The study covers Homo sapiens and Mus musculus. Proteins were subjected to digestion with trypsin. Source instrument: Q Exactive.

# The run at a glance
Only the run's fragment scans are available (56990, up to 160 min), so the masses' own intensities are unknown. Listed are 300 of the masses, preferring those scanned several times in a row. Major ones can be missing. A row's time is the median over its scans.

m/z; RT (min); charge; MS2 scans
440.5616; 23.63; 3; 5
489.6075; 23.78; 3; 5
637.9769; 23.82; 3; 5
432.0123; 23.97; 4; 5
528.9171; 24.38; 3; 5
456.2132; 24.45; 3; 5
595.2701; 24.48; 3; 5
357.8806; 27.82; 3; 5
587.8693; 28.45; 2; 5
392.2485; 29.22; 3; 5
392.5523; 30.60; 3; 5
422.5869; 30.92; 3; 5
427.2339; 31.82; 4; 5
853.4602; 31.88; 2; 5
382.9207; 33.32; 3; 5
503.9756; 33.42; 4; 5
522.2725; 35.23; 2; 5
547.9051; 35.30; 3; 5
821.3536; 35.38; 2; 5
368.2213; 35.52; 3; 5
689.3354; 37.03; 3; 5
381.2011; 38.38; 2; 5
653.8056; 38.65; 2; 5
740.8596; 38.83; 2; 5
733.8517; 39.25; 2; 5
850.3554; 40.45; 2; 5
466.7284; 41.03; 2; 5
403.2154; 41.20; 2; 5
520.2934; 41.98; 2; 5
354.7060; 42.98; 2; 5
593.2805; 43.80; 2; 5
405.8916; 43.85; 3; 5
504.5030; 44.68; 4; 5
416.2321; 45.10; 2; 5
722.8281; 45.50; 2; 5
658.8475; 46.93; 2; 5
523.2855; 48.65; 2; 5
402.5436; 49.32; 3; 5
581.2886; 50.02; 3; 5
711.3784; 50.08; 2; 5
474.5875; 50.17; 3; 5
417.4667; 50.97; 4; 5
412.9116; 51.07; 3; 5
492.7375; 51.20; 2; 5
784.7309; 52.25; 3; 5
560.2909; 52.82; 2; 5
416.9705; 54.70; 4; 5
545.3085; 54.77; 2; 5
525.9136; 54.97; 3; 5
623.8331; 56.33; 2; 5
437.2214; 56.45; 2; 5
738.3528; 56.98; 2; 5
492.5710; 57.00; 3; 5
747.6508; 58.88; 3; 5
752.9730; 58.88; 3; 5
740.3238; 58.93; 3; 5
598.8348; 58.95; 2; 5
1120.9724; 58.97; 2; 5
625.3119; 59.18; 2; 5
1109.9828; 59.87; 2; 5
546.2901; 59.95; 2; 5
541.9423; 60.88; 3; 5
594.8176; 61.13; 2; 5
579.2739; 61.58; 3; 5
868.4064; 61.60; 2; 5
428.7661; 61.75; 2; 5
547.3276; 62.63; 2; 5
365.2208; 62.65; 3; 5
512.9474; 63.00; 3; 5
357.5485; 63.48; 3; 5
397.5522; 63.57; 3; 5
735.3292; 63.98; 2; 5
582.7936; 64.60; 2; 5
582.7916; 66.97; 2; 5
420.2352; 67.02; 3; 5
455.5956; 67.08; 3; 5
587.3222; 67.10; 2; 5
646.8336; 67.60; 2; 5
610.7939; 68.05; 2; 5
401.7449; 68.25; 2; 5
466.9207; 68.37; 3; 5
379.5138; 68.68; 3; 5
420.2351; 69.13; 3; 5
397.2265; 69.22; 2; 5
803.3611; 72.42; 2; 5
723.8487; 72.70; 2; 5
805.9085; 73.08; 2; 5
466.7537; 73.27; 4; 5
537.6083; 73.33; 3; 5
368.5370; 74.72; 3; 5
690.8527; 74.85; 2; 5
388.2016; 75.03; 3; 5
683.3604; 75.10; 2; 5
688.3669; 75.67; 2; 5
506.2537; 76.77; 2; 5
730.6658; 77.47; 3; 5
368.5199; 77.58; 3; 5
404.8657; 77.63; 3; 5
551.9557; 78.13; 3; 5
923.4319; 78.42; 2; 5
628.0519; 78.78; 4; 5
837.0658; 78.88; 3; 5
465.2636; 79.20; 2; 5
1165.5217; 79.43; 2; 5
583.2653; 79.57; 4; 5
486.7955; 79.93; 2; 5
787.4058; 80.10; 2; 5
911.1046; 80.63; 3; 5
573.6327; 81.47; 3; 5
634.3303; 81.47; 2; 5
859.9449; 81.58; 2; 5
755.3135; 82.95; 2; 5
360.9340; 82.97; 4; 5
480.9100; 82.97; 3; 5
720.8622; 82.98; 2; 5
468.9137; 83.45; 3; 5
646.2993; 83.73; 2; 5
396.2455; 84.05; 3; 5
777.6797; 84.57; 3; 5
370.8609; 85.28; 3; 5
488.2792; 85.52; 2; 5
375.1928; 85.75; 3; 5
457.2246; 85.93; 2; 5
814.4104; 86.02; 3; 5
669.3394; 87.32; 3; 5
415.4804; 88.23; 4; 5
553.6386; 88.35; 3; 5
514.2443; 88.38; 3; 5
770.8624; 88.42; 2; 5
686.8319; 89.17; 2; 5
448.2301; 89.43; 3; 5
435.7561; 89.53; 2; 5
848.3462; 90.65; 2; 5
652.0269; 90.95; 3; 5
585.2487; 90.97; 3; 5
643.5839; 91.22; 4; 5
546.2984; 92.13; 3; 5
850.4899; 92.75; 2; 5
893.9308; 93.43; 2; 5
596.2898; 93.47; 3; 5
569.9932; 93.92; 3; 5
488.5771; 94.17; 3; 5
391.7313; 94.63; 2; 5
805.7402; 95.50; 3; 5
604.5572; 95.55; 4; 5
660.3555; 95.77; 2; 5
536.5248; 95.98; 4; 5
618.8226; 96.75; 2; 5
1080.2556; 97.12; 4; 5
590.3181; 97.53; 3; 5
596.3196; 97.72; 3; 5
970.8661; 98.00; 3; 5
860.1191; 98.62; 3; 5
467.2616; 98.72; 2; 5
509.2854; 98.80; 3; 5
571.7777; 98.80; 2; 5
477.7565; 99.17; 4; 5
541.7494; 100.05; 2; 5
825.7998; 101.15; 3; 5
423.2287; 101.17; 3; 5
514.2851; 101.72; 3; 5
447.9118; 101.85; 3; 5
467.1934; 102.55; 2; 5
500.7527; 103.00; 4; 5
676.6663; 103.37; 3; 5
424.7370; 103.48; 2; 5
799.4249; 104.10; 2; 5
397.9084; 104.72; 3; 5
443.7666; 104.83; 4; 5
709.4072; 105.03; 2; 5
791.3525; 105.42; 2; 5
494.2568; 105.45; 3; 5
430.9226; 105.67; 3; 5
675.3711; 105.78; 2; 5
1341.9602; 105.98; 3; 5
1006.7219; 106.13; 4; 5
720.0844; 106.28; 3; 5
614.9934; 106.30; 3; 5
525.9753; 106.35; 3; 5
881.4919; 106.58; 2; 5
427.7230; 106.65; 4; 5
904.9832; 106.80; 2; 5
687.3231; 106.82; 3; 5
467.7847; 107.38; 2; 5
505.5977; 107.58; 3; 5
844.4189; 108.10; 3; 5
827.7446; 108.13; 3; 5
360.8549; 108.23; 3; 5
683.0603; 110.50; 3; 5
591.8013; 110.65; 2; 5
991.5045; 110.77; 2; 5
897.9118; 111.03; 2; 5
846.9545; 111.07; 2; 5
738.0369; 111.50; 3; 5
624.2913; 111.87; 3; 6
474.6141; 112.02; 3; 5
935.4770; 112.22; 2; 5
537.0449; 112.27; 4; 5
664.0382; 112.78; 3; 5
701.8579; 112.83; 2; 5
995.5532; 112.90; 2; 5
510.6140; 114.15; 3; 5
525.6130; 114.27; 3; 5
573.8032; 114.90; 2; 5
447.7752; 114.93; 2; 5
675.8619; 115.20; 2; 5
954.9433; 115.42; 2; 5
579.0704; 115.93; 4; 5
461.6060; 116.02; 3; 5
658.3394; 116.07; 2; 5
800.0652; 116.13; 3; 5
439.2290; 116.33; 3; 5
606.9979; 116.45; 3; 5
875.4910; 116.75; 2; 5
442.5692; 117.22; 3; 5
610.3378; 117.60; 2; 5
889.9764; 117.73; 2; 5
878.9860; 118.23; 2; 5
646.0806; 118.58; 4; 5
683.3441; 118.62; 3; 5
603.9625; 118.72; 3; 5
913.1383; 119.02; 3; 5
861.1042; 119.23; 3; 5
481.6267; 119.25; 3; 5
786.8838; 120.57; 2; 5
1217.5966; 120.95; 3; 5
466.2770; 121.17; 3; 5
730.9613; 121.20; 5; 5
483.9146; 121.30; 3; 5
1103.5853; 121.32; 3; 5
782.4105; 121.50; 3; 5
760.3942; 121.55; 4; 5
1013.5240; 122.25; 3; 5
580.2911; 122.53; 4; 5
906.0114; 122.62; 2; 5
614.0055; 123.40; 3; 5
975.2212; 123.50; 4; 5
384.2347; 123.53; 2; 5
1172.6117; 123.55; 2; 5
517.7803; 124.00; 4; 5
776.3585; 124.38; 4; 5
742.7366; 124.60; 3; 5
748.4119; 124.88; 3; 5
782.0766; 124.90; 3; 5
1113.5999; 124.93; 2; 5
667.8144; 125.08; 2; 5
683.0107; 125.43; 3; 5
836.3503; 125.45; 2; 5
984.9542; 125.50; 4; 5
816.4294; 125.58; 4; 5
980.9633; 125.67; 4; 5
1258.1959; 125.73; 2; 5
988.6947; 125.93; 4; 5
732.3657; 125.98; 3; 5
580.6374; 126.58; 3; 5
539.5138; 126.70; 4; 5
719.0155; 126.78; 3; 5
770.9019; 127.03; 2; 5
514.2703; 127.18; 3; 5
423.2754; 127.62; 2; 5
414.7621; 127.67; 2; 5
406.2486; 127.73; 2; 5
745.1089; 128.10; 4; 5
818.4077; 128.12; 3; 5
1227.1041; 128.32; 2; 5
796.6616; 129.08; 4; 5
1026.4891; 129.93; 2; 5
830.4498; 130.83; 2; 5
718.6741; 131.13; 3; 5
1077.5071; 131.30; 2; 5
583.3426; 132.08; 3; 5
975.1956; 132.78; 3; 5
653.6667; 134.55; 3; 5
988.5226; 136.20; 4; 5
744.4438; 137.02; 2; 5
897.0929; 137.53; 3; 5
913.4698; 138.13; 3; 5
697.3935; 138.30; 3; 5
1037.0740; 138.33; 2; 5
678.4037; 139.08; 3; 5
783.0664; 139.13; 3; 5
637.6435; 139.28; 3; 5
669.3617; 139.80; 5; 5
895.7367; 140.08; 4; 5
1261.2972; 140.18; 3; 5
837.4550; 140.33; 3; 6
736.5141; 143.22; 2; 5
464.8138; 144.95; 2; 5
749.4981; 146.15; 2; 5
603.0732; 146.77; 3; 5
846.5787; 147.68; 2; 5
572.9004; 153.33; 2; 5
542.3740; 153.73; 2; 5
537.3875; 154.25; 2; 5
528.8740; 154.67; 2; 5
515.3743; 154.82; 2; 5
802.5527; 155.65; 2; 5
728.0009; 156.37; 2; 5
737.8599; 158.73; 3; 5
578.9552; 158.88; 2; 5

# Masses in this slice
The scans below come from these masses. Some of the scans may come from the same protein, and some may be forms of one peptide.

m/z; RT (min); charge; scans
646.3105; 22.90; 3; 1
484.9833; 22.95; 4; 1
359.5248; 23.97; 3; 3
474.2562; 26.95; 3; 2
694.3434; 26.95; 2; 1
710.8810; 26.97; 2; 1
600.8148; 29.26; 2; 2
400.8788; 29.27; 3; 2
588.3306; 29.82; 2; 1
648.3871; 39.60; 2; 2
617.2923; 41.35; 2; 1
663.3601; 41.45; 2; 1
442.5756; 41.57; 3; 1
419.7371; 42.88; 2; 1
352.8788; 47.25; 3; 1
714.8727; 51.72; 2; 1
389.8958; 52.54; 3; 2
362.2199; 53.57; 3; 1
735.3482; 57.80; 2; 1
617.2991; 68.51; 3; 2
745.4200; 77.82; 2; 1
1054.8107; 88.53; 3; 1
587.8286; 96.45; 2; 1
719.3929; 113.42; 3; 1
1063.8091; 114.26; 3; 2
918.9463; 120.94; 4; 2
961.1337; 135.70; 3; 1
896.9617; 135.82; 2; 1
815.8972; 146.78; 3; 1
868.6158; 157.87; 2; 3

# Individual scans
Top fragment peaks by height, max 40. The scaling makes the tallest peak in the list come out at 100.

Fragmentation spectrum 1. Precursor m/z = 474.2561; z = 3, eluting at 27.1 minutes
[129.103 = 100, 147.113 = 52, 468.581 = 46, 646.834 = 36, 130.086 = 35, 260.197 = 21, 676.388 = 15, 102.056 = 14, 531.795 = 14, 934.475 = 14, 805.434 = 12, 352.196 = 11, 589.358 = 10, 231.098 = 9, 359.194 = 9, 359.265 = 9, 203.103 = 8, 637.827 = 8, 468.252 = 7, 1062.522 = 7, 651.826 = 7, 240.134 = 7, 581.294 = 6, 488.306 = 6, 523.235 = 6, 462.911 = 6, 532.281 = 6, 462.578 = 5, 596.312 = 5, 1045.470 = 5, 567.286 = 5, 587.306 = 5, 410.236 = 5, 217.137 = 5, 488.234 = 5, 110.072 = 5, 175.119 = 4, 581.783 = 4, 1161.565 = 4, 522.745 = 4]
Peptide call: KTEKEESTEVLK, 99%
Protein: Calpastatin (CAST, P20810)
Fragment annotation: 102.06 is imm. E; 129.10 is y1-H2O; 130.09 is y1-NH3; 147.11 is y1; 203.10 is TE-CO internal; 231.10 is TE internal; 260.20 is y2; 359.19 is b3; 359.27 is y3; 468.25 is prec-H2O+++; 468.58 is prec-NH3+++; 488.23 is TEKE internal; 488.31 is y4; 522.75 is b9-H2O++; 523.24 is b9-NH3++; 531.80 is y9++; 581.29 is b10++; 587.31 is y10-H2O++; 589.36 is y5; 596.31 is y10++; 637.83 is b11++; 646.83 is y11++; 676.39 is y6; 805.43 is y7; 934.48 is y8; 1045.47 is b9-NH3; 1161.57 is b10

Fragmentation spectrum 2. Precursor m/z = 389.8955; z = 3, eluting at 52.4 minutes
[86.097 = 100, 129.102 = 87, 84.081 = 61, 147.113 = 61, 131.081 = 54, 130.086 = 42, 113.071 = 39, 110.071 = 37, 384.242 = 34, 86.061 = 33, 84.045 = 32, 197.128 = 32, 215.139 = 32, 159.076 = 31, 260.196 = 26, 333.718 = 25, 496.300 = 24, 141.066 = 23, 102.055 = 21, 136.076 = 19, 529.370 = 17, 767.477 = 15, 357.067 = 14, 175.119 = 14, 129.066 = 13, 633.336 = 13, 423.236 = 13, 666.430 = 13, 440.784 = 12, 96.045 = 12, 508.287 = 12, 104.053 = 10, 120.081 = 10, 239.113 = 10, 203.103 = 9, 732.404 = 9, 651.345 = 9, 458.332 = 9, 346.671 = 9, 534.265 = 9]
Peptide call: GTEITHAVVIK, 99%
Protein: Eukaryotic translation initiation factor 3 subunit C (EIF3C, Q99613) (or a close relative)
Fragment annotation: 84.05 is imm. E-H2O; 84.08 is imm. K-NH3; 86.10 is imm. L/I; 102.06 is imm. E; 110.07 is imm. H; 129.10 is y1-H2O; 130.09 is y1-NH3; 131.08 is a2; 141.07 is b2-H2O; 147.11 is y1; 159.08 is b2; 197.13 is IT-H2O internal; 215.14 is IT internal; 239.11 is TH internal; 260.20 is y2; 333.72 is y6++; 346.67 is b7-H2O++; 384.24 is y7++; 423.24 is ITHA internal; 440.78 is y8++; 458.33 is y4; 496.30 is y9-H2O++; 529.37 is y5; 666.43 is y6; 767.48 is y7

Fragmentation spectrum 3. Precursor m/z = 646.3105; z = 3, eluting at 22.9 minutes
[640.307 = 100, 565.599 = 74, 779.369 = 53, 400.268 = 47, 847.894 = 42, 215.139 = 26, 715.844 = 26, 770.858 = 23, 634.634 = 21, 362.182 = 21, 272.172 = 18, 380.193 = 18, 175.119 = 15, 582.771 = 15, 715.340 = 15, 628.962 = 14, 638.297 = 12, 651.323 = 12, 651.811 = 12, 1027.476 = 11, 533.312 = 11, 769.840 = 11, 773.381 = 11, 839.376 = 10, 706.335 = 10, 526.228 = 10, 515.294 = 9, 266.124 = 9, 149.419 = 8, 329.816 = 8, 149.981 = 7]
Peptide call: EIHQQRQEDEEDKPR, 99%
Protein: Solute carrier family 38 member 10 (SLC38A10, Q9HBR0)
Fragment annotation: 175.12 is y1; 215.14 is a2; 266.12 is HQ internal; 272.17 is y2; 362.18 is b3-H2O; 380.19 is b3; 400.27 is y3; 515.29 is y4; 565.60 is y13+++; 582.77 is b9++; 638.30 is b10-H2O++; 640.31 is prec-H2O+++; 706.34 is y11-H2O++; 715.34 is y11++; 715.84 is y11++ M+1; 770.86 is y12-NH3++; 773.38 is y6; 779.37 is y12++; 839.38 is y13-NH3++; 847.89 is y13++

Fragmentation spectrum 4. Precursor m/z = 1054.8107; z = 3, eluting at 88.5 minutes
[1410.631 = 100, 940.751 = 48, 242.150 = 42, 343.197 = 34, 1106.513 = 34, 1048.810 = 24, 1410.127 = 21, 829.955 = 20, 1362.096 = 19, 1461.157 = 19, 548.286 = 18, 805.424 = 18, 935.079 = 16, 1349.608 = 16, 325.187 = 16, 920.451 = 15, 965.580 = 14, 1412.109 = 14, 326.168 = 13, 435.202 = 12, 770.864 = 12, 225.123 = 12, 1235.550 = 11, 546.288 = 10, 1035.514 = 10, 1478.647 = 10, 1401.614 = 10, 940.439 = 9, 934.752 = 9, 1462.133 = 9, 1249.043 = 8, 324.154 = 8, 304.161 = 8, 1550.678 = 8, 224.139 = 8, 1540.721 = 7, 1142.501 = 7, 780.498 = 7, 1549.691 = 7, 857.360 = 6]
Peptide call: QLTPPEGSSKSEQDQAENEGEDSAVLMER as its M+1 isotope, 40% or QLTPPEGSSKSEQ(+0.98)DQAENEGEDSAVLMER, 25% or QLTPPEGSSKSEQDQ(+0.98)AENEGEDSAVLMER, 20% or another sequence or form, 15%
Protein: Eukaryotic translation initiation factor 3 subunit C (EIF3C, Q99613) (or a close relative)
Fragment annotation (best match): 224.14 is b2-H2O; 225.12 is b2-NH3; 242.15 is b2; 304.16 is y2; 324.15 is PPE internal; 325.19 is b3-H2O; 326.17 is b3-NH3; 343.20 is b3; 435.20 is y3; 548.29 is y4; 805.42 is y7; 920.45 is y8; 1048.81 is prec-NH3+++; 1106.51 is y10; 1235.55 is y11; 1249.04 is b24-H2O++; 1349.61 is y12; 1401.61 is y26-NH3++; 1410.13 is y26++; 1410.63 is y26++ M+1; 1478.65 is y13; 1549.69 is y14

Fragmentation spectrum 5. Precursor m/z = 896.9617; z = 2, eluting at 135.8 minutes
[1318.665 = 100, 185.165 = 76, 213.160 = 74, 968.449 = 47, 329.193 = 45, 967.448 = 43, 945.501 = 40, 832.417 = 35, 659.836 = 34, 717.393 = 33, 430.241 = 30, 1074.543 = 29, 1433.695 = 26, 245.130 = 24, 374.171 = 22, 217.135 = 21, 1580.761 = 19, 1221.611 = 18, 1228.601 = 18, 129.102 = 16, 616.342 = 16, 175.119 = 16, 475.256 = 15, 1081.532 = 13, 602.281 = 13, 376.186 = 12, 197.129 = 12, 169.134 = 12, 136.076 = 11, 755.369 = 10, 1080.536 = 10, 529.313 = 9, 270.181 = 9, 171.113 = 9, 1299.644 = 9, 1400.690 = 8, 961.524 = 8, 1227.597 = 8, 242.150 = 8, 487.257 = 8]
Peptide call: VLFDPFELDTSVTPGR, 99%
Protein: Periodic tryptophan protein 2 homolog (PWP2, Q15269)
Fragment annotation: 175.12 is y1; 185.17 is a2; 213.16 is b2; 217.14 is PF-CO internal; 245.13 is PF internal; 329.19 is y3; 374.17 is PFE internal; 376.19 is LFD internal; 430.24 is y4; 475.26 is b4; 487.26 is PFEL internal; 529.31 is y5; 602.28 is PFELD internal; 616.34 is y6; 659.84 is y12++; 717.39 is y7; 832.42 is y8; 945.50 is y9; 1074.54 is y10; 1221.61 is y11; 1318.67 is y12; 1433.70 is y13; 1580.76 is y14

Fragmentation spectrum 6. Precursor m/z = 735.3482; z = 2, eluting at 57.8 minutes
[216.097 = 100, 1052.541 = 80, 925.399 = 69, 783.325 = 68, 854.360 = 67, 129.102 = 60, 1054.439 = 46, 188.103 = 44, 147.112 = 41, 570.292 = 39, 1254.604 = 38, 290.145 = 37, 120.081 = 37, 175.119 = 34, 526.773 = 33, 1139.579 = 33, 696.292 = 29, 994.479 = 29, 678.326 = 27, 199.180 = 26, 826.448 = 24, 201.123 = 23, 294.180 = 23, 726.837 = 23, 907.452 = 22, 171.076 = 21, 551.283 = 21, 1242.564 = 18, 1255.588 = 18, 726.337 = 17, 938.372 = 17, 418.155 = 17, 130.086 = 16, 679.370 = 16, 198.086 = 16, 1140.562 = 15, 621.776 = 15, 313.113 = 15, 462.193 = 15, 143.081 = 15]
Peptide call: NTDSPEFKEQFK, 99%
Protein: Coiled-coil and C2 domain-containing protein 1A (CC2D1A, Q6P1N0)
Fragment annotation: 120.08 is imm. F; 129.10 is y1-H2O; 130.09 is y1-NH3; 147.11 is y1; 188.10 is a2; 198.09 is b2-H2O; 216.10 is b2; 294.18 is y2; 313.11 is b3-H2O; 418.16 is b4; 526.77 is y8++; 551.28 is y4; 570.29 is y9++; 678.33 is y11++; 679.37 is y5; 726.34 is prec-H2O++; 726.84 is prec-NH3++; 826.45 is y6; 1052.54 is y8; 1139.58 is y9; 1254.60 is y10

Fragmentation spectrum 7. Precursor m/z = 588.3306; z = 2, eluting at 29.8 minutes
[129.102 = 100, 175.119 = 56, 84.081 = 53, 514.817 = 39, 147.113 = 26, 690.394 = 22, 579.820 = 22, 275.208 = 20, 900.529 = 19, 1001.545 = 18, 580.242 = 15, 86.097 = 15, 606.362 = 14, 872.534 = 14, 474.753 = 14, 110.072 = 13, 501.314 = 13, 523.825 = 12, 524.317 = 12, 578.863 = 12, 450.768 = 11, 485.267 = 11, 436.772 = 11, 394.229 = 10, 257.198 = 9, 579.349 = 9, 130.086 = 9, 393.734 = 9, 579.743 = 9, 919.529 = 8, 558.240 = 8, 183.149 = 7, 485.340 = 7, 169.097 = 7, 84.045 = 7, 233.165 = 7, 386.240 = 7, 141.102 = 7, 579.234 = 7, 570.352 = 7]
Peptide call: LFEREPTKR, 90%
Protein: Protein kinase C delta type (PRKCD, Q05655)
Fragment annotation: 84.05 is imm. E-H2O; 84.08 is imm. K-NH3; 86.10 is imm. L/I; 175.12 is y1; 233.17 is a2; 393.73 is y6++; 501.31 is y4; 579.82 is prec-NH3++; 1001.55 is b8

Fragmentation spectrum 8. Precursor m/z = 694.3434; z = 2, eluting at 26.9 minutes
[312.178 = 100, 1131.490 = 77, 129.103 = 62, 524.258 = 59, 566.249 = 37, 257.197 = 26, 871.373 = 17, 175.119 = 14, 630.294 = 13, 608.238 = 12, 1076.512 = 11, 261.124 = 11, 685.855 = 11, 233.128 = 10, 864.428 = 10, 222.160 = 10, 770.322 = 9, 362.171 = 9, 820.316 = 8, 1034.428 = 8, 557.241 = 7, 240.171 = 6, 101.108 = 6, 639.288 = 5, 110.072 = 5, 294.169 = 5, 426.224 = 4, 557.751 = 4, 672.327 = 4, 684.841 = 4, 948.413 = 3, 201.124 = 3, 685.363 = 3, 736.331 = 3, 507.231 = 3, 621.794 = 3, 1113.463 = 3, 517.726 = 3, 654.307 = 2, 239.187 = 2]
Peptide call: KKPYTMDPDHR, 99%
Protein: AP-3 complex subunit beta-1 (AP3B1, O00203)
Fragment annotation: 101.11 is a1; 110.07 is imm. H; 175.12 is y1; 233.13 is PY-CO internal; 239.19 is b2-H2O; 240.17 is b2-NH3; 257.20 is b2; 261.12 is PY internal; 294.17 is y2-H2O; 312.18 is y2; 362.17 is PYT internal; 507.23 is y4-NH3; 517.73 is y8++; 524.26 is y4; 557.24 is y9-H2O++; 566.25 is y9++; 608.24 is PYTMD internal; 630.29 is y10++; 639.29 is y5; 770.32 is y6; 864.43 is b7; 871.37 is y7; 1034.43 is y8; 1076.51 is b9; 1131.49 is y9

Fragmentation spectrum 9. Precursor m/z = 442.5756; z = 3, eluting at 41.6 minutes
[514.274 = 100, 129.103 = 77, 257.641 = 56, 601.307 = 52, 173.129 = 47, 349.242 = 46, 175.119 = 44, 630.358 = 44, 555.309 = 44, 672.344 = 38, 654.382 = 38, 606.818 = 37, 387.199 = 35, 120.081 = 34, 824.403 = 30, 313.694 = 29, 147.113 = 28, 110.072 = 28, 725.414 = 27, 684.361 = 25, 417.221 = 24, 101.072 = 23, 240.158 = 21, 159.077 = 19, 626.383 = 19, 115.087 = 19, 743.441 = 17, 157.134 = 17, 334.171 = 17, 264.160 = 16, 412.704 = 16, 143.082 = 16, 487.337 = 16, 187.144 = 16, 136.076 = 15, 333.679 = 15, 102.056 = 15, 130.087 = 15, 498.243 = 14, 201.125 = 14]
Peptide call: IGRPMVASPNQR, 99%
Protein: Isoform 6 of Ankyrin repeat and KH domain-containing protein 1 (ANKHD1, Q8IWZ3-6)
Fragment annotation: 101.07 is imm. Q; 175.12 is y1; 257.64 is y4++; 417.22 is y3; 514.27 is y4; 555.31 is b5; 601.31 is y5; 606.82 is y11++; 626.38 is a6; 654.38 is b6; 672.34 is y6; 725.41 is b7

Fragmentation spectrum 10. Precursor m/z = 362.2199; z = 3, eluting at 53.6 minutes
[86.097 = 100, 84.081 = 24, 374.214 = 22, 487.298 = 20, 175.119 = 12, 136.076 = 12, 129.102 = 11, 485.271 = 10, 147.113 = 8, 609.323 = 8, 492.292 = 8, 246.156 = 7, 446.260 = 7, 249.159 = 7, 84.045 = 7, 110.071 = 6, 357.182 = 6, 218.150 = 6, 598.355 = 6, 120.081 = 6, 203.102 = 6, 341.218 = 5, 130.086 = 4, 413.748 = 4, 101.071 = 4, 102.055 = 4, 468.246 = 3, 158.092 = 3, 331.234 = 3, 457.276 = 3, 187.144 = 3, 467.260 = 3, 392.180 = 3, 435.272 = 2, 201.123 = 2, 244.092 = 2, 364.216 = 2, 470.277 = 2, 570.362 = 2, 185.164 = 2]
Peptide call: KLNEILQAR, 99%
Protein: Eukaryotic translation initiation factor 3 subunit C (EIF3C, Q99613) (or a close relative)
Fragment annotation: 84.05 is imm. E-H2O; 84.08 is imm. K-NH3; 86.10 is imm. L/I; 101.07 is imm. Q; 102.06 is imm. E; 158.09 is y1-NH3; 175.12 is y1; 244.09 is NE internal; 246.16 is y2; 374.21 is y3; 457.28 is a4; 467.26 is b4-H2O; 468.25 is b4-NH3; 485.27 is b4; 487.30 is y4; 570.36 is a5; 598.36 is b5

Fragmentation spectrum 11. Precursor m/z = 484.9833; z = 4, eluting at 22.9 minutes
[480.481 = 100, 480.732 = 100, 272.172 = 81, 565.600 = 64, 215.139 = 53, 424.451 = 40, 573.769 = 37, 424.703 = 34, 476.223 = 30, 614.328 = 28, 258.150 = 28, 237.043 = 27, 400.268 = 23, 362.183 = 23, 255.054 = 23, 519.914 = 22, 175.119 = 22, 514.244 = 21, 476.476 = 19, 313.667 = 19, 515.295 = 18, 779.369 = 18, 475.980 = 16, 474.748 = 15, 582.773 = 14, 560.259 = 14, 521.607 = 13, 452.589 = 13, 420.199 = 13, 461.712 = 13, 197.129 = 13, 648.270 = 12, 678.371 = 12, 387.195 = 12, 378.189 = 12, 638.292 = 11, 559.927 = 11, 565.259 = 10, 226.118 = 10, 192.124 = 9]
Same neutral mass as scan 3, at another charge and at about the same time. The peaks in common include that scan's b9++, y1, y2, y3, y4, y12++ and y13+++.
Peptide call: EIHQQRQEDEEDKPR, 99%
Protein: Solute carrier family 38 member 10 (SLC38A10, Q9HBR0)
Fragment annotation: 175.12 is y1; 192.12 is y3-NH3++; 215.14 is a2; 258.15 is y4++; 272.17 is y2; 313.67 is y5-H2O++; 362.18 is b3-H2O; 378.19 is y6-H2O++; 387.20 is y6++; 400.27 is y3; 424.45 is y13++++; 424.70 is y13++++ M+1; 480.48 is prec-H2O++++; 480.73 is prec-NH3++++; 515.30 is y4; 519.91 is y12+++; 565.60 is y13+++; 573.77 is b9-H2O++; 582.77 is b9++; 638.29 is b10-H2O++; 779.37 is y12++

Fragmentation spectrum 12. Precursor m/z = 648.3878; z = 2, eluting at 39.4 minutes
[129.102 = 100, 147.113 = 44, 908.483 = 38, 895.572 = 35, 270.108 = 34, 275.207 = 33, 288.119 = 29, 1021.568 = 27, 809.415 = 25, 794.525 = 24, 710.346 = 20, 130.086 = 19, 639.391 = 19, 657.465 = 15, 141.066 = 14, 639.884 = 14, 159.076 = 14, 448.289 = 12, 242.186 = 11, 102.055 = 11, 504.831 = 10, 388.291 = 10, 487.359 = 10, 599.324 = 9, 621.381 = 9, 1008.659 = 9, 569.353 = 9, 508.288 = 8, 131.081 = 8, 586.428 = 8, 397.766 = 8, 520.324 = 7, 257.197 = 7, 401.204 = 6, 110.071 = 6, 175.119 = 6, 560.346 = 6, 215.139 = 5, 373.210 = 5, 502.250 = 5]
Relative to scan 2, the neutral mass is about 128.10 Da heavier. The peaks in common include scan 2's b2 and y1. Shifted by that mass, divided by the ion's charge: scan 2's y2 to 388.29 (y3 here), y4 to 586.43 (y5 here), y5 to 657.47 (y6 here), y6 to 794.53 (y7 here), y6++ to 397.77 (y7++ here).
Peptide call: GTEITHAVVIKK, 99%
Protein: Eukaryotic translation initiation factor 3 subunit C (EIF3C, Q99613) (or a close relative)
Fragment annotation: 102.06 is imm. E; 110.07 is imm. H; 129.10 is y1-H2O; 130.09 is y1-NH3; 131.08 is a2; 141.07 is b2-H2O; 147.11 is y1; 159.08 is b2; 215.14 is IT internal; 242.19 is IK internal; 257.20 is y2-H2O; 270.11 is b3-H2O; 275.21 is y2; 288.12 is b3; 373.21 is a4; 388.29 is y3; 397.77 is y7++; 401.20 is b4; 448.29 is y8++; 487.36 is y4; 502.25 is b5; 504.83 is y9++; 560.35 is y10-H2O++; 569.35 is y10++; 586.43 is y5; 657.47 is y6; 710.35 is b7; 794.53 is y7; 809.42 is b8; 895.57 is y8; 908.48 is b9; 1008.66 is y9; 1021.57 is b10

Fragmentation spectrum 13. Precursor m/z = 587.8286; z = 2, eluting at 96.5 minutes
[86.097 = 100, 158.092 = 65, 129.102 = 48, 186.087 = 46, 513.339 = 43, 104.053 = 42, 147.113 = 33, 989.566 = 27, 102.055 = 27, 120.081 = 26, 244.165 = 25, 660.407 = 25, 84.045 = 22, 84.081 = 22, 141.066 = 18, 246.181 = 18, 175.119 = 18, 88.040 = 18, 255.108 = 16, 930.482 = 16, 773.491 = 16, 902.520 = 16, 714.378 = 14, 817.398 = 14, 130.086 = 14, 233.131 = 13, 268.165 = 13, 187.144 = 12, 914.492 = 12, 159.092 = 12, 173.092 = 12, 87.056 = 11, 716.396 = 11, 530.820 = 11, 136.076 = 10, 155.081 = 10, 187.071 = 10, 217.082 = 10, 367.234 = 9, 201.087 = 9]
Peptide call: NASELFPAVVK, 99%
Protein: AP-3 complex subunit beta-1 (AP3B1, O00203)
Fragment annotation: 84.05 is imm. E-H2O; 84.08 is imm. K-NH3; 86.10 is imm. L/I; 87.06 is a1; 102.06 is imm. E; 120.08 is imm. F; 129.10 is y1-H2O; 130.09 is y1-NH3; 147.11 is y1; 158.09 is a2; 186.09 is b2; 217.08 is SE internal; 246.18 is y2; 255.11 is b3-H2O; 268.17 is PAV internal; 367.23 is PAVV internal; 513.34 is y5; 660.41 is y6; 773.49 is y7; 989.57 is y9

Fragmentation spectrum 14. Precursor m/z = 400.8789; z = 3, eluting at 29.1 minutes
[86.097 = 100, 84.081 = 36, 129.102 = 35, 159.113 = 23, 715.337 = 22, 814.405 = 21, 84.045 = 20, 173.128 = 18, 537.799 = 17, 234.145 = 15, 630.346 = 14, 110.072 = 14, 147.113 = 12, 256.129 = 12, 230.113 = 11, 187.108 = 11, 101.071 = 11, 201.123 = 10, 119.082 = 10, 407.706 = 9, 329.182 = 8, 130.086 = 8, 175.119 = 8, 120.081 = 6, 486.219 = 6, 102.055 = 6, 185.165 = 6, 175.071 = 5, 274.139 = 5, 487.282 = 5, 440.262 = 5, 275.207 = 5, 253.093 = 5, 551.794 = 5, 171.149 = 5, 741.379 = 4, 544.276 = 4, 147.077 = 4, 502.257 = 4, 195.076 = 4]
Peptide call: LSSVVTQHDSK, 99%
Protein: Tyrosine--tRNA ligase, cytoplasmic (YARS1, P54577)
Fragment annotation: 84.05 is imm. Q-NH3; 84.08 is imm. K-NH3; 86.10 is imm. L/I; 101.07 is imm. Q; 110.07 is imm. H; 129.10 is y1-H2O; 130.09 is y1-NH3; 147.08 is SS-CO internal; 147.11 is y1; 159.11 is SV-CO internal; 173.13 is a2; 175.07 is SS internal; 187.11 is SV internal; 201.12 is b2; 230.11 is TQ internal; 234.15 is y2; 253.09 is HD internal; 256.13 is SSV-H2O internal; 274.14 is SSV internal; 329.18 is VTQ internal; 407.71 is y7++; 544.28 is y10++; 715.34 is y6; 814.41 is y7

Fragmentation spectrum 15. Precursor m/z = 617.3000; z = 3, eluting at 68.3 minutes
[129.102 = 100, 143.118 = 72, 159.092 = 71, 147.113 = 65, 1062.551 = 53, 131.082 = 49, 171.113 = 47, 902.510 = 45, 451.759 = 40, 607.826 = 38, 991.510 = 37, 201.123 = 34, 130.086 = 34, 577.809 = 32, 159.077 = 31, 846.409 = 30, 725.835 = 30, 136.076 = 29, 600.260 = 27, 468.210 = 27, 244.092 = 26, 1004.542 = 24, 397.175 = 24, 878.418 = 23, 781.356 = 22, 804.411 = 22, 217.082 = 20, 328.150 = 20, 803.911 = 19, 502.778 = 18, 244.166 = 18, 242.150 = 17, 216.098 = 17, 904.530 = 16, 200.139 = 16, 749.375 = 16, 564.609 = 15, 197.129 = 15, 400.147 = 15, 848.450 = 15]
Peptide call: NEDLKQMLESNKDSAK, 90%
Protein: AP-3 complex subunit beta-1 (AP3B1, O00203)
Fragment annotation: 129.10 is y1-H2O; 130.09 is y1-NH3; 147.11 is y1; 200.14 is y2-H2O; 201.12 is y2-NH3; 216.10 is a2; 244.09 is b2; 749.38 is y7; 803.91 is y14++; 804.41 is y14++ M+1; 878.42 is y8; 991.51 is y9

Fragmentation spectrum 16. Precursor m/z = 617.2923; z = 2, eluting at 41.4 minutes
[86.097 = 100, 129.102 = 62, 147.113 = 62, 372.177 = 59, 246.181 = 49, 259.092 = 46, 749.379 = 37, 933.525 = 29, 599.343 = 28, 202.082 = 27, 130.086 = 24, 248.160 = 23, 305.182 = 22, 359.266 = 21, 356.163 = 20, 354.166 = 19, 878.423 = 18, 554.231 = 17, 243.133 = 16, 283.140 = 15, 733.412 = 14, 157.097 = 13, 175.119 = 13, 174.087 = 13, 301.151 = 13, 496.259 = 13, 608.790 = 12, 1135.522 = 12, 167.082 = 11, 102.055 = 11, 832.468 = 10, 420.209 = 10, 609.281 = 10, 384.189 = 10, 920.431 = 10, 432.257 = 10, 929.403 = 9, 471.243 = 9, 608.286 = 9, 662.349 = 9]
Against scan 15, the neutral mass is about 616.31 Da lighter. The peaks in common include scan 15's y1, y7 and y8.
Peptide call: (-17.03)-QMLESNKDSAK, 99%
Protein: AP-3 complex subunit beta-1 (AP3B1, O00203)
Fragment annotation: 86.10 is imm. L/I; 102.06 is imm. E; 129.10 is y1-H2O; 130.09 is y1-NH3; 147.11 is y1; 305.18 is y3; 356.16 is b3; 420.21 is y4; 496.26 is y9++; 554.23 is b5-H2O; 608.29 is prec-H2O++; 608.79 is prec-H2O++ M+1; 662.35 is y6; 749.38 is y7; 878.42 is y8; 929.40 is b8

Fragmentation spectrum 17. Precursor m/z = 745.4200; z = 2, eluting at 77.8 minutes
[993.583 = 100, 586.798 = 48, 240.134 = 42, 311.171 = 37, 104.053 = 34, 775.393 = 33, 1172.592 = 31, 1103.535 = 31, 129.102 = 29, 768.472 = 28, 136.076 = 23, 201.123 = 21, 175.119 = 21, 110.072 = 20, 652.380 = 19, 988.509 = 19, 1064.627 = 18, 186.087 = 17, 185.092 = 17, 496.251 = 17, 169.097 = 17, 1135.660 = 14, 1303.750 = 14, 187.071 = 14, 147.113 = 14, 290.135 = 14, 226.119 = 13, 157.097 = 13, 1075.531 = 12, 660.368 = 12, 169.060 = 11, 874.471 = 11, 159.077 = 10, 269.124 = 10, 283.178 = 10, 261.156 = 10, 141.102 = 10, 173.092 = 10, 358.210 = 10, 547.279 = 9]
Peptide call: GQPAAAPQPGLALAAR as its M+1 isotope, 90%
Protein: Glutamate dehydrogenase 1, mitochondrial (GLUD1, P00367)
Fragment annotation: 169.06 is b2-NH3; 175.12 is y1; 186.09 is b2; 240.13 is PAA internal; 311.17 is PAAA internal; 496.25 is b6; 652.38 is y14++; 768.47 is y8; 993.58 is y10; 1064.63 is y11; 1135.66 is y12; 1303.75 is y14

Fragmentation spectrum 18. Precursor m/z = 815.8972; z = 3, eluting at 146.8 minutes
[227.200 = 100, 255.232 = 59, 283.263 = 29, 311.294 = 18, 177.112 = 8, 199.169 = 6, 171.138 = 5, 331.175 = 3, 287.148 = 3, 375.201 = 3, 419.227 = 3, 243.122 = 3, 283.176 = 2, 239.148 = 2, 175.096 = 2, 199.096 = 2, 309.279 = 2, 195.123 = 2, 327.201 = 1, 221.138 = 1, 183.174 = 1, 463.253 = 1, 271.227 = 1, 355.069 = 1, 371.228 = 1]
Peptide call: none found

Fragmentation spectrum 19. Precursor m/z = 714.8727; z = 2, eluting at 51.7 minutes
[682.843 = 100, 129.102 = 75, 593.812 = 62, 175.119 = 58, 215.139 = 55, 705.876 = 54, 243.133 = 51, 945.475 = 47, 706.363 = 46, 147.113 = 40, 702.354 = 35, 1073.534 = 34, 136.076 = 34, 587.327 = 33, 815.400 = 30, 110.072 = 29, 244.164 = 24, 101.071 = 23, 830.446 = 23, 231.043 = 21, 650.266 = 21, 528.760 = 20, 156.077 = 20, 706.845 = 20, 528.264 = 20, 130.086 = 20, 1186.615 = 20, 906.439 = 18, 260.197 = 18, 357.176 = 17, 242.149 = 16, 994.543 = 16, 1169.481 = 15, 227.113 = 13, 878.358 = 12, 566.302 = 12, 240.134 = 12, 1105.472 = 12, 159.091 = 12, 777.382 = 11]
Peptide call: EILQDKDGLNQR, 99%
Protein: Nucleolar protein 6 (NOL6, Q9H6R4)
Fragment annotation: 101.07 is imm. Q; 175.12 is y1; 215.14 is a2; 242.15 is LQ internal; 243.13 is b2; 357.18 is LQD internal; 528.26 is y9-H2O++; 528.76 is y9-NH3++; 587.33 is y5; 593.81 is y10++; 702.35 is y6; 705.88 is prec-H2O++; 706.36 is prec-NH3++; 830.45 is y7; 945.48 is y8; 1073.53 is y9; 1186.62 is y10

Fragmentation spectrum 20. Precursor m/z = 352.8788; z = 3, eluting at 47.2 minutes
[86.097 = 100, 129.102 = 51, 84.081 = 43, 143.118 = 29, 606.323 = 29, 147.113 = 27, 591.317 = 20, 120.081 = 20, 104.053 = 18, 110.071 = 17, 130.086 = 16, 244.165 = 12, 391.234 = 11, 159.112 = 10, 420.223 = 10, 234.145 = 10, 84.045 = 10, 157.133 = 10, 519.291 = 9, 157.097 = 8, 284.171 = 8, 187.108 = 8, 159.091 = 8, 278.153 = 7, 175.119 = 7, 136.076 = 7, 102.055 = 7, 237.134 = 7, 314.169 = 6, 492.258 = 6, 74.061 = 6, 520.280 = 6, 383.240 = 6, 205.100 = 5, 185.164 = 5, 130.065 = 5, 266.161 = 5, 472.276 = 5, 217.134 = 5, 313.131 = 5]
Peptide call: GIKFEVVHK, 90%
Protein: Coiled-coil and C2 domain-containing protein 1A (CC2D1A, Q6P1N0)
Fragment annotation: 74.06 is y1++; 84.05 is imm. E-H2O; 84.08 is imm. K-NH3; 86.10 is imm. L/I; 102.06 is imm. E; 110.07 is imm. H; 120.08 is imm. F; 129.10 is y1-H2O; 130.09 is y1-NH3; 143.12 is a2; 147.11 is y1; 266.16 is y2-H2O; 284.17 is y2; 383.24 is y3

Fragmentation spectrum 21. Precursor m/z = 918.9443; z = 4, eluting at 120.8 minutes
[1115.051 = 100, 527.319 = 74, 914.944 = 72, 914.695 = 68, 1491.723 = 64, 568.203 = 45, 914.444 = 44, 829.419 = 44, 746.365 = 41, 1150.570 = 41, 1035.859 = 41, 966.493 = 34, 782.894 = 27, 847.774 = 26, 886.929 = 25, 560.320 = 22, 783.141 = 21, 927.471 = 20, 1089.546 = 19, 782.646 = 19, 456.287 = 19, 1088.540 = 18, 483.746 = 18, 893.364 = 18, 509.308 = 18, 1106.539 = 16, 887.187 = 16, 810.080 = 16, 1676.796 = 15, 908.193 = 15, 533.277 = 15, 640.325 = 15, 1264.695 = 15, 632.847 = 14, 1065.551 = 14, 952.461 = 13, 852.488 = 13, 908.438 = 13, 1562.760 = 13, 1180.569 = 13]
Peptide call: no confident match

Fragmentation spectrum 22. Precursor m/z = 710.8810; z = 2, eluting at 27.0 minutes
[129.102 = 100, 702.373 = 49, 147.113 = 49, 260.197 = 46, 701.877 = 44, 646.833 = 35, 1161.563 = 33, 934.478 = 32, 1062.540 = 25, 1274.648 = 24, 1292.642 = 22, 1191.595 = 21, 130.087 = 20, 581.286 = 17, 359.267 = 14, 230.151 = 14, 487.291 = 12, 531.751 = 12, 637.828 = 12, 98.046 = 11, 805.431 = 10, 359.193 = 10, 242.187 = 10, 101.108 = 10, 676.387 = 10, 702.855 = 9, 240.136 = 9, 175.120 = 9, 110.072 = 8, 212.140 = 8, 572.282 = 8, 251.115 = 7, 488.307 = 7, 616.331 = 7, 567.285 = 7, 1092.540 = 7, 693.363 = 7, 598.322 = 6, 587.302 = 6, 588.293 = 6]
The same neutral mass as scan 1, at another charge and at about the same time. Recurring here: scan 1's y1, y2, y3, y4, y6, y7, y8 and y11++.
Peptide call: KTEKEESTEVLK, 99%
Protein: Calpastatin (CAST, P20810)
Fragment annotation: 101.11 is a1; 129.10 is y1-H2O; 130.09 is y1-NH3; 147.11 is y1; 212.14 is b2-H2O; 230.15 is b2; 242.19 is y2-H2O; 260.20 is y2; 359.19 is b3; 359.27 is y3; 487.29 is b4; 488.31 is y4; 531.75 is b9++; 572.28 is b10-H2O++; 581.29 is b10++; 587.30 is y10-H2O++; 598.32 is b5-H2O; 616.33 is b5; 637.83 is b11++; 646.83 is y11++; 676.39 is y6; 701.88 is prec-H2O++; 702.37 is prec-NH3++; 805.43 is y7; 934.48 is y8; 1161.56 is b10; 1274.65 is b11

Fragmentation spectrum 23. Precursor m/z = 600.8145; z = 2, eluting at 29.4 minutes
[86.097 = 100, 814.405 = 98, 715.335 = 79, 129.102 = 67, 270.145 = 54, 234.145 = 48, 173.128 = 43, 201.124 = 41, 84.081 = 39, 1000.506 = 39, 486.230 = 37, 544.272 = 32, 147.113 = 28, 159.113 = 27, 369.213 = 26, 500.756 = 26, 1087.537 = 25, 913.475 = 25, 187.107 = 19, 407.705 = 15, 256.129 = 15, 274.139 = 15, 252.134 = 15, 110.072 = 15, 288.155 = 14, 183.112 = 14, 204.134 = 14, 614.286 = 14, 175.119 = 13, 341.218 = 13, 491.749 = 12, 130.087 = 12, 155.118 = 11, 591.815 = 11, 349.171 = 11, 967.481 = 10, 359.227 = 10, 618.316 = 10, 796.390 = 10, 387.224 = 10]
Same neutral mass as scan 14, in a different charge state and at about the same time. Recurring here: that scan's b2, y1, y2, y6, y7, y7++ and y10++.
Peptide call: LSSVVTQHDSK, 99%
Protein: Tyrosine--tRNA ligase, cytoplasmic (YARS1, P54577)
Fragment annotation: 84.08 is imm. K-NH3; 86.10 is imm. L/I; 110.07 is imm. H; 129.10 is y1-H2O; 130.09 is y1-NH3; 147.11 is y1; 159.11 is SV-CO internal; 173.13 is a2; 183.11 is b2-H2O; 187.11 is SV internal; 201.12 is b2; 234.15 is y2; 256.13 is SSV-H2O internal; 270.15 is b3-H2O; 274.14 is SSV internal; 288.16 is b3; 349.17 is y3; 359.23 is a4; 369.21 is b4-H2O; 387.22 is b4; 407.71 is y7++; 486.23 is y4; 491.75 is y9-H2O++; 500.76 is y9++; 544.27 is y10++; 591.82 is prec-H2O++; 614.29 is y5; 715.34 is y6; 796.39 is y7-H2O; 814.41 is y7; 913.48 is y8; 967.48 is b9; 1000.51 is y9; 1087.54 is y10

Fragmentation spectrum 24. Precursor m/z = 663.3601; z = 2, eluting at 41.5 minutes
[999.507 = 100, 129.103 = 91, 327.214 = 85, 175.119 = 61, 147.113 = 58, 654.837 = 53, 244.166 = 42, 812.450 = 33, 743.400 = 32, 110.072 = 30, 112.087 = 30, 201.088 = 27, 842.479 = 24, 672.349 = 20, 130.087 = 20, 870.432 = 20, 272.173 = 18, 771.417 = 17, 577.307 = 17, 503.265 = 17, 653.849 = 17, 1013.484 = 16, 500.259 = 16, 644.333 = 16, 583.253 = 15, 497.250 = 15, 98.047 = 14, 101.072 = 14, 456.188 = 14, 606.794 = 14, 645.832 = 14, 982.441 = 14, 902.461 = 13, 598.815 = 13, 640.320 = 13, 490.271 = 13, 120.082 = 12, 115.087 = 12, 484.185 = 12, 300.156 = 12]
Peptide call: IGRPMVASPNQR, 99%
Protein: Isoform 6 of Ankyrin repeat and KH domain-containing protein 1 (ANKHD1, Q8IWZ3-6)
Fragment annotation: 101.07 is imm. Q; 112.09 is imm. R-NH3; 175.12 is y1; 327.21 is b3; 497.25 is y4-NH3; 500.26 is y9++; 503.27 is b10-H2O++; 654.84 is prec-NH3++; 672.35 is y6; 771.42 is y7; 812.45 is b8; 902.46 is y8; 999.51 is y9

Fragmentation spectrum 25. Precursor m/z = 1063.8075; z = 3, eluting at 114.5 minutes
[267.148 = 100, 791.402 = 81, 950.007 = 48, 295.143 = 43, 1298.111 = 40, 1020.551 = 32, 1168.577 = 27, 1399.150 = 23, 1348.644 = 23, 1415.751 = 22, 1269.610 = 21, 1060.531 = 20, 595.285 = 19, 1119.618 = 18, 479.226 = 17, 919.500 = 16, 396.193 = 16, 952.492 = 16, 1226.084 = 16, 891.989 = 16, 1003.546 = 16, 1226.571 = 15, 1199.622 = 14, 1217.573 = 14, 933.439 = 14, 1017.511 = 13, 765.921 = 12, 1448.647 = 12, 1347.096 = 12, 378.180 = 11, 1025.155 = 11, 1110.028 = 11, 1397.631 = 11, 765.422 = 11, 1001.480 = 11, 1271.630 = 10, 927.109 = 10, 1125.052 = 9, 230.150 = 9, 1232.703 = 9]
Peptide call: FFTTGSDSESESSLS(+79.97)GEELVTKPVGGNYGK, 40% or FFTTGSDSESESS(+79.97)LSGEELVTKPVGGNYGK, 30% or FFTTGSDSESES(+79.97)SLSGEELVTKPVGGNYGK, 25%
Protein: Eukaryotic translation initiation factor 3 subunit C (EIF3C, Q99613) (or a close relative)
Fragment annotation (best match): 230.15 is TK internal; 267.15 is a2; 295.14 is b2; 378.18 is b3-H2O; 396.19 is b3; 479.23 is b4-H2O; 595.29 is y6; 791.40 is y8; 919.50 is y9; 952.49 is y19-H3PO4++; 1001.48 is y19++; 1020.55 is y10; 1060.53 is y21-H3PO4++; 1119.62 is y11; 1125.05 is y22-H3PO4++; 1168.58 is y23-H3PO4++; 1226.08 is y24-H3PO4++; 1232.70 is y12; 1269.61 is y25-H3PO4++; 1298.11 is y26-H3PO4++; 1347.10 is y26++; 1348.64 is y27-H3PO4++; 1397.63 is y27++; 1399.15 is y28-H3PO4++

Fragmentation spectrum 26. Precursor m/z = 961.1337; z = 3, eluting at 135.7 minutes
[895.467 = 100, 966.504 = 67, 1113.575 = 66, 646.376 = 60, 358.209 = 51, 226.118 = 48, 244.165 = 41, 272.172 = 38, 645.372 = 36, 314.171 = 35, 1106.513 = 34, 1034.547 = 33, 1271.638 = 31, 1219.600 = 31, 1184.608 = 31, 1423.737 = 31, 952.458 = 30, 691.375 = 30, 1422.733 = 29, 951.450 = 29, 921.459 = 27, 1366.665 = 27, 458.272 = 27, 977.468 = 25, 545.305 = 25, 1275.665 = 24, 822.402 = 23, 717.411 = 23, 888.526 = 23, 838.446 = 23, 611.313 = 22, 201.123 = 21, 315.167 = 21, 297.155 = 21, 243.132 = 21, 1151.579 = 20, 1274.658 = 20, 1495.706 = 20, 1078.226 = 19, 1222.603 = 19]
Peptide call: LSYSDKNLIDSMDQSAFAGFSFVNPK, 90%
Protein: Protein kinase C delta type (PRKCD, Q05655)
Fragment annotation: 201.12 is b2; 244.17 is y2; 358.21 is y3; 691.38 is y6; 838.45 is y7; 895.47 is y8; 921.46 is b8; 966.50 is y9; 1034.55 is b9; 1113.58 is y10; 1184.61 is y11; 1271.64 is y12

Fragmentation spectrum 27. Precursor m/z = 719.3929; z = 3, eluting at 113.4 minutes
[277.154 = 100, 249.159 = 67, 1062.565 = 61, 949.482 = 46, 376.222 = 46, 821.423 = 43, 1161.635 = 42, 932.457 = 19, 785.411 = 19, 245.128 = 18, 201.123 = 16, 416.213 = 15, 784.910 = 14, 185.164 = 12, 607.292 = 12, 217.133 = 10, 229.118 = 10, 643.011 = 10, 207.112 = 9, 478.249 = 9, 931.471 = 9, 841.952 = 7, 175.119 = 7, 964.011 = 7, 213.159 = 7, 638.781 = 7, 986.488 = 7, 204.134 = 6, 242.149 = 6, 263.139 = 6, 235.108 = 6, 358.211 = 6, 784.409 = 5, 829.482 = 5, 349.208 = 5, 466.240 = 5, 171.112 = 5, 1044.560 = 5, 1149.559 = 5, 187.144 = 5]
Peptide call: no reliable match

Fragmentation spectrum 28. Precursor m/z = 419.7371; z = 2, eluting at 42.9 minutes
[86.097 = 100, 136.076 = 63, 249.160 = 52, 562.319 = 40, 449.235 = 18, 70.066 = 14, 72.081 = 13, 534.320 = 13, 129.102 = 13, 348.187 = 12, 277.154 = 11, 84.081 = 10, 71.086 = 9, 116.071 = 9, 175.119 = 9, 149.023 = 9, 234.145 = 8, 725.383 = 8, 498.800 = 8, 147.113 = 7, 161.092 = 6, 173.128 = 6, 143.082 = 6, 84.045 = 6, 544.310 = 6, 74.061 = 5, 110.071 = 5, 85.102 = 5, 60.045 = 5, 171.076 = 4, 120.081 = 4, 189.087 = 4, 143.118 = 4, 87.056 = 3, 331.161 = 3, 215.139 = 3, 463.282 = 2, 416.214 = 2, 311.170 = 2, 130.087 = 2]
Peptide call: LYLTNSK, 99%
Protein: AP-3 complex subunit beta-1 (AP3B1, O00203) (or a close relative)
Fragment annotation: 60.05 is imm. S; 74.06 is imm. T; 84.08 is imm. K-NH3; 86.10 is imm. L/I; 87.06 is imm. N; 129.10 is y1-H2O; 130.09 is y1-NH3; 136.08 is imm. Y; 147.11 is y1; 215.14 is LT internal; 234.15 is y2; 249.16 is a2; 277.15 is b2; 331.16 is y3-NH3; 348.19 is y3; 416.21 is LTNS internal; 449.24 is y4; 544.31 is y5-H2O; 562.32 is y5; 725.38 is y6

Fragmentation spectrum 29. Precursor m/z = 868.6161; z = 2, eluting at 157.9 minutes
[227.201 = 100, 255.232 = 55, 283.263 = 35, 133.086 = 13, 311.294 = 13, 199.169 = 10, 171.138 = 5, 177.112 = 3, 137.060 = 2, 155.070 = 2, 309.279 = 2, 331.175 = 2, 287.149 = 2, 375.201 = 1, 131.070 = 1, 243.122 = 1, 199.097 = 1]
Peptide call: no peptide assigned

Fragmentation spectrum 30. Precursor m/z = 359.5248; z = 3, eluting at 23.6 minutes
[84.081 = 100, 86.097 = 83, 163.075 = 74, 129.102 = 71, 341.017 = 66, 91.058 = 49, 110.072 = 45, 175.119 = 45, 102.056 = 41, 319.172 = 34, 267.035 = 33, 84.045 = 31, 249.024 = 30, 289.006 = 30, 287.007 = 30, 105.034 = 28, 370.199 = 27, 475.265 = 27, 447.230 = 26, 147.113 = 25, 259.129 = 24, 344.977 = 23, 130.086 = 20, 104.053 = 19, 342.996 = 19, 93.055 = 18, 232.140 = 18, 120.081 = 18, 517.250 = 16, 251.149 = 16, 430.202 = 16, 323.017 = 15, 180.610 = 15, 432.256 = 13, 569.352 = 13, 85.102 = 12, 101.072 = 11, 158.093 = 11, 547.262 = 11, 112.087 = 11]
Peptide call: HLHEIQSGR, 99%
Protein: GTP-binding protein 2 (GTPBP2, Q9BX10)
Fragment annotation: 84.05 is imm. E-H2O; 86.10 is imm. L/I; 101.07 is imm. Q; 102.06 is imm. E; 110.07 is imm. H; 112.09 is imm. R-NH3; 158.09 is y1-NH3; 175.12 is y1; 232.14 is y2; 251.15 is b2; 259.13 is b4++; 319.17 is y3; 370.20 is b3-H2O; 430.20 is y4-NH3; 447.23 is y4; 517.25 is b4

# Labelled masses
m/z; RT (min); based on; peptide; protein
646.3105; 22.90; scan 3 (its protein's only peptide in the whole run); EIHQQRQEDEEDKPR; SLC38A10 (rests on one peptide)
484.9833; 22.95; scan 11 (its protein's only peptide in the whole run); EIHQQRQEDEEDKPR; SLC38A10 (rests on one peptide)
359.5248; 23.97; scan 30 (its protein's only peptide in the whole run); HLHEIQSGR; GTPBP2 (rests on one peptide)
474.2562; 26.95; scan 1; KTEKEESTEVLK; CAST
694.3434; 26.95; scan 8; KKPYTMDPDHR; AP3B1
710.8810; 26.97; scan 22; KTEKEESTEVLK; CAST
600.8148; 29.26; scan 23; LSSVVTQHDSK; YARS1
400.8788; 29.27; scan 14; LSSVVTQHDSK; YARS1
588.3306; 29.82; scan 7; LFEREPTKR; PRKCD
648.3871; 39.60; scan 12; GTEITHAVVIKK; EIF3C (or a close relative)
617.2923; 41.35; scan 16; (-17.03)-QMLESNKDSAK; AP3B1
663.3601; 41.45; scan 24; IGRPMVASPNQR; ANKHD1
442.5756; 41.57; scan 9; IGRPMVASPNQR; ANKHD1
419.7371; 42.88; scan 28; LYLTNSK; AP3B1 (or a close relative)
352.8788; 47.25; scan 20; GIKFEVVHK; CC2D1A
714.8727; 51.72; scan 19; EILQDKDGLNQR; NOL6
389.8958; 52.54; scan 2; GTEITHAVVIK; EIF3C (or a close relative)
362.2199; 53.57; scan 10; KLNEILQAR; EIF3C (or a close relative)
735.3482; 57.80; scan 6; NTDSPEFKEQFK; CC2D1A
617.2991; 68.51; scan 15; NEDLKQMLESNKDSAK; AP3B1
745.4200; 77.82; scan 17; GQPAAAPQPGLALAAR as its M+1 isotope; GLUD1
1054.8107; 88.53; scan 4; QLTPPEGSSKSEQDQAENEGEDSAVLMER as its M+1 isotope (modification uncertain); EIF3C (or a close relative)
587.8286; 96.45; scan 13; NASELFPAVVK; AP3B1
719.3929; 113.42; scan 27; unknown; -
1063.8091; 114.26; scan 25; FFTTGSDSESESSLS(+79.97)GEELVTKPVGGNYGK (site uncertain); EIF3C (or a close relative)
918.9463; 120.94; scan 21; unknown; -
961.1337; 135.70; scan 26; LSYSDKNLIDSMDQSAFAGFSFVNPK; PRKCD
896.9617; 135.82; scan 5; VLFDPFELDTSVTPGR; PWP2
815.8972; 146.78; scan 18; unknown; -
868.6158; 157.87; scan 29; unknown; -

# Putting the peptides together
- Scans 2, 4, 10, 12 and 25: 5 peptides of Eukaryotic translation initiation factor 3 subunit C (EIF3C, Q99613). These scans cover residues 4-33, 321-340 and 522-550 of its 913 residues. Each could also come from a close relative.
- Scans 6 and 20: 2 peptides of Coiled-coil and C2 domain-containing protein 1A (CC2D1A, Q6P1N0). These scans cover residues 704-715 and 733-741 of its 951 residues.
- Scans 7 and 26: 2 peptides of Protein kinase C delta type (PRKCD, Q05655). These scans cover residues 582-590 and 644-669 of its 676 residues.
- Scans 8, 13, 15, 16 and 28: 5 peptides of AP-3 complex subunit beta-1 (AP3B1, O00203). These scans cover residues 44-59, 75-85, 288-298 and 543-549 of its 1094 residues. 1 of the peptides could also come from a close relative.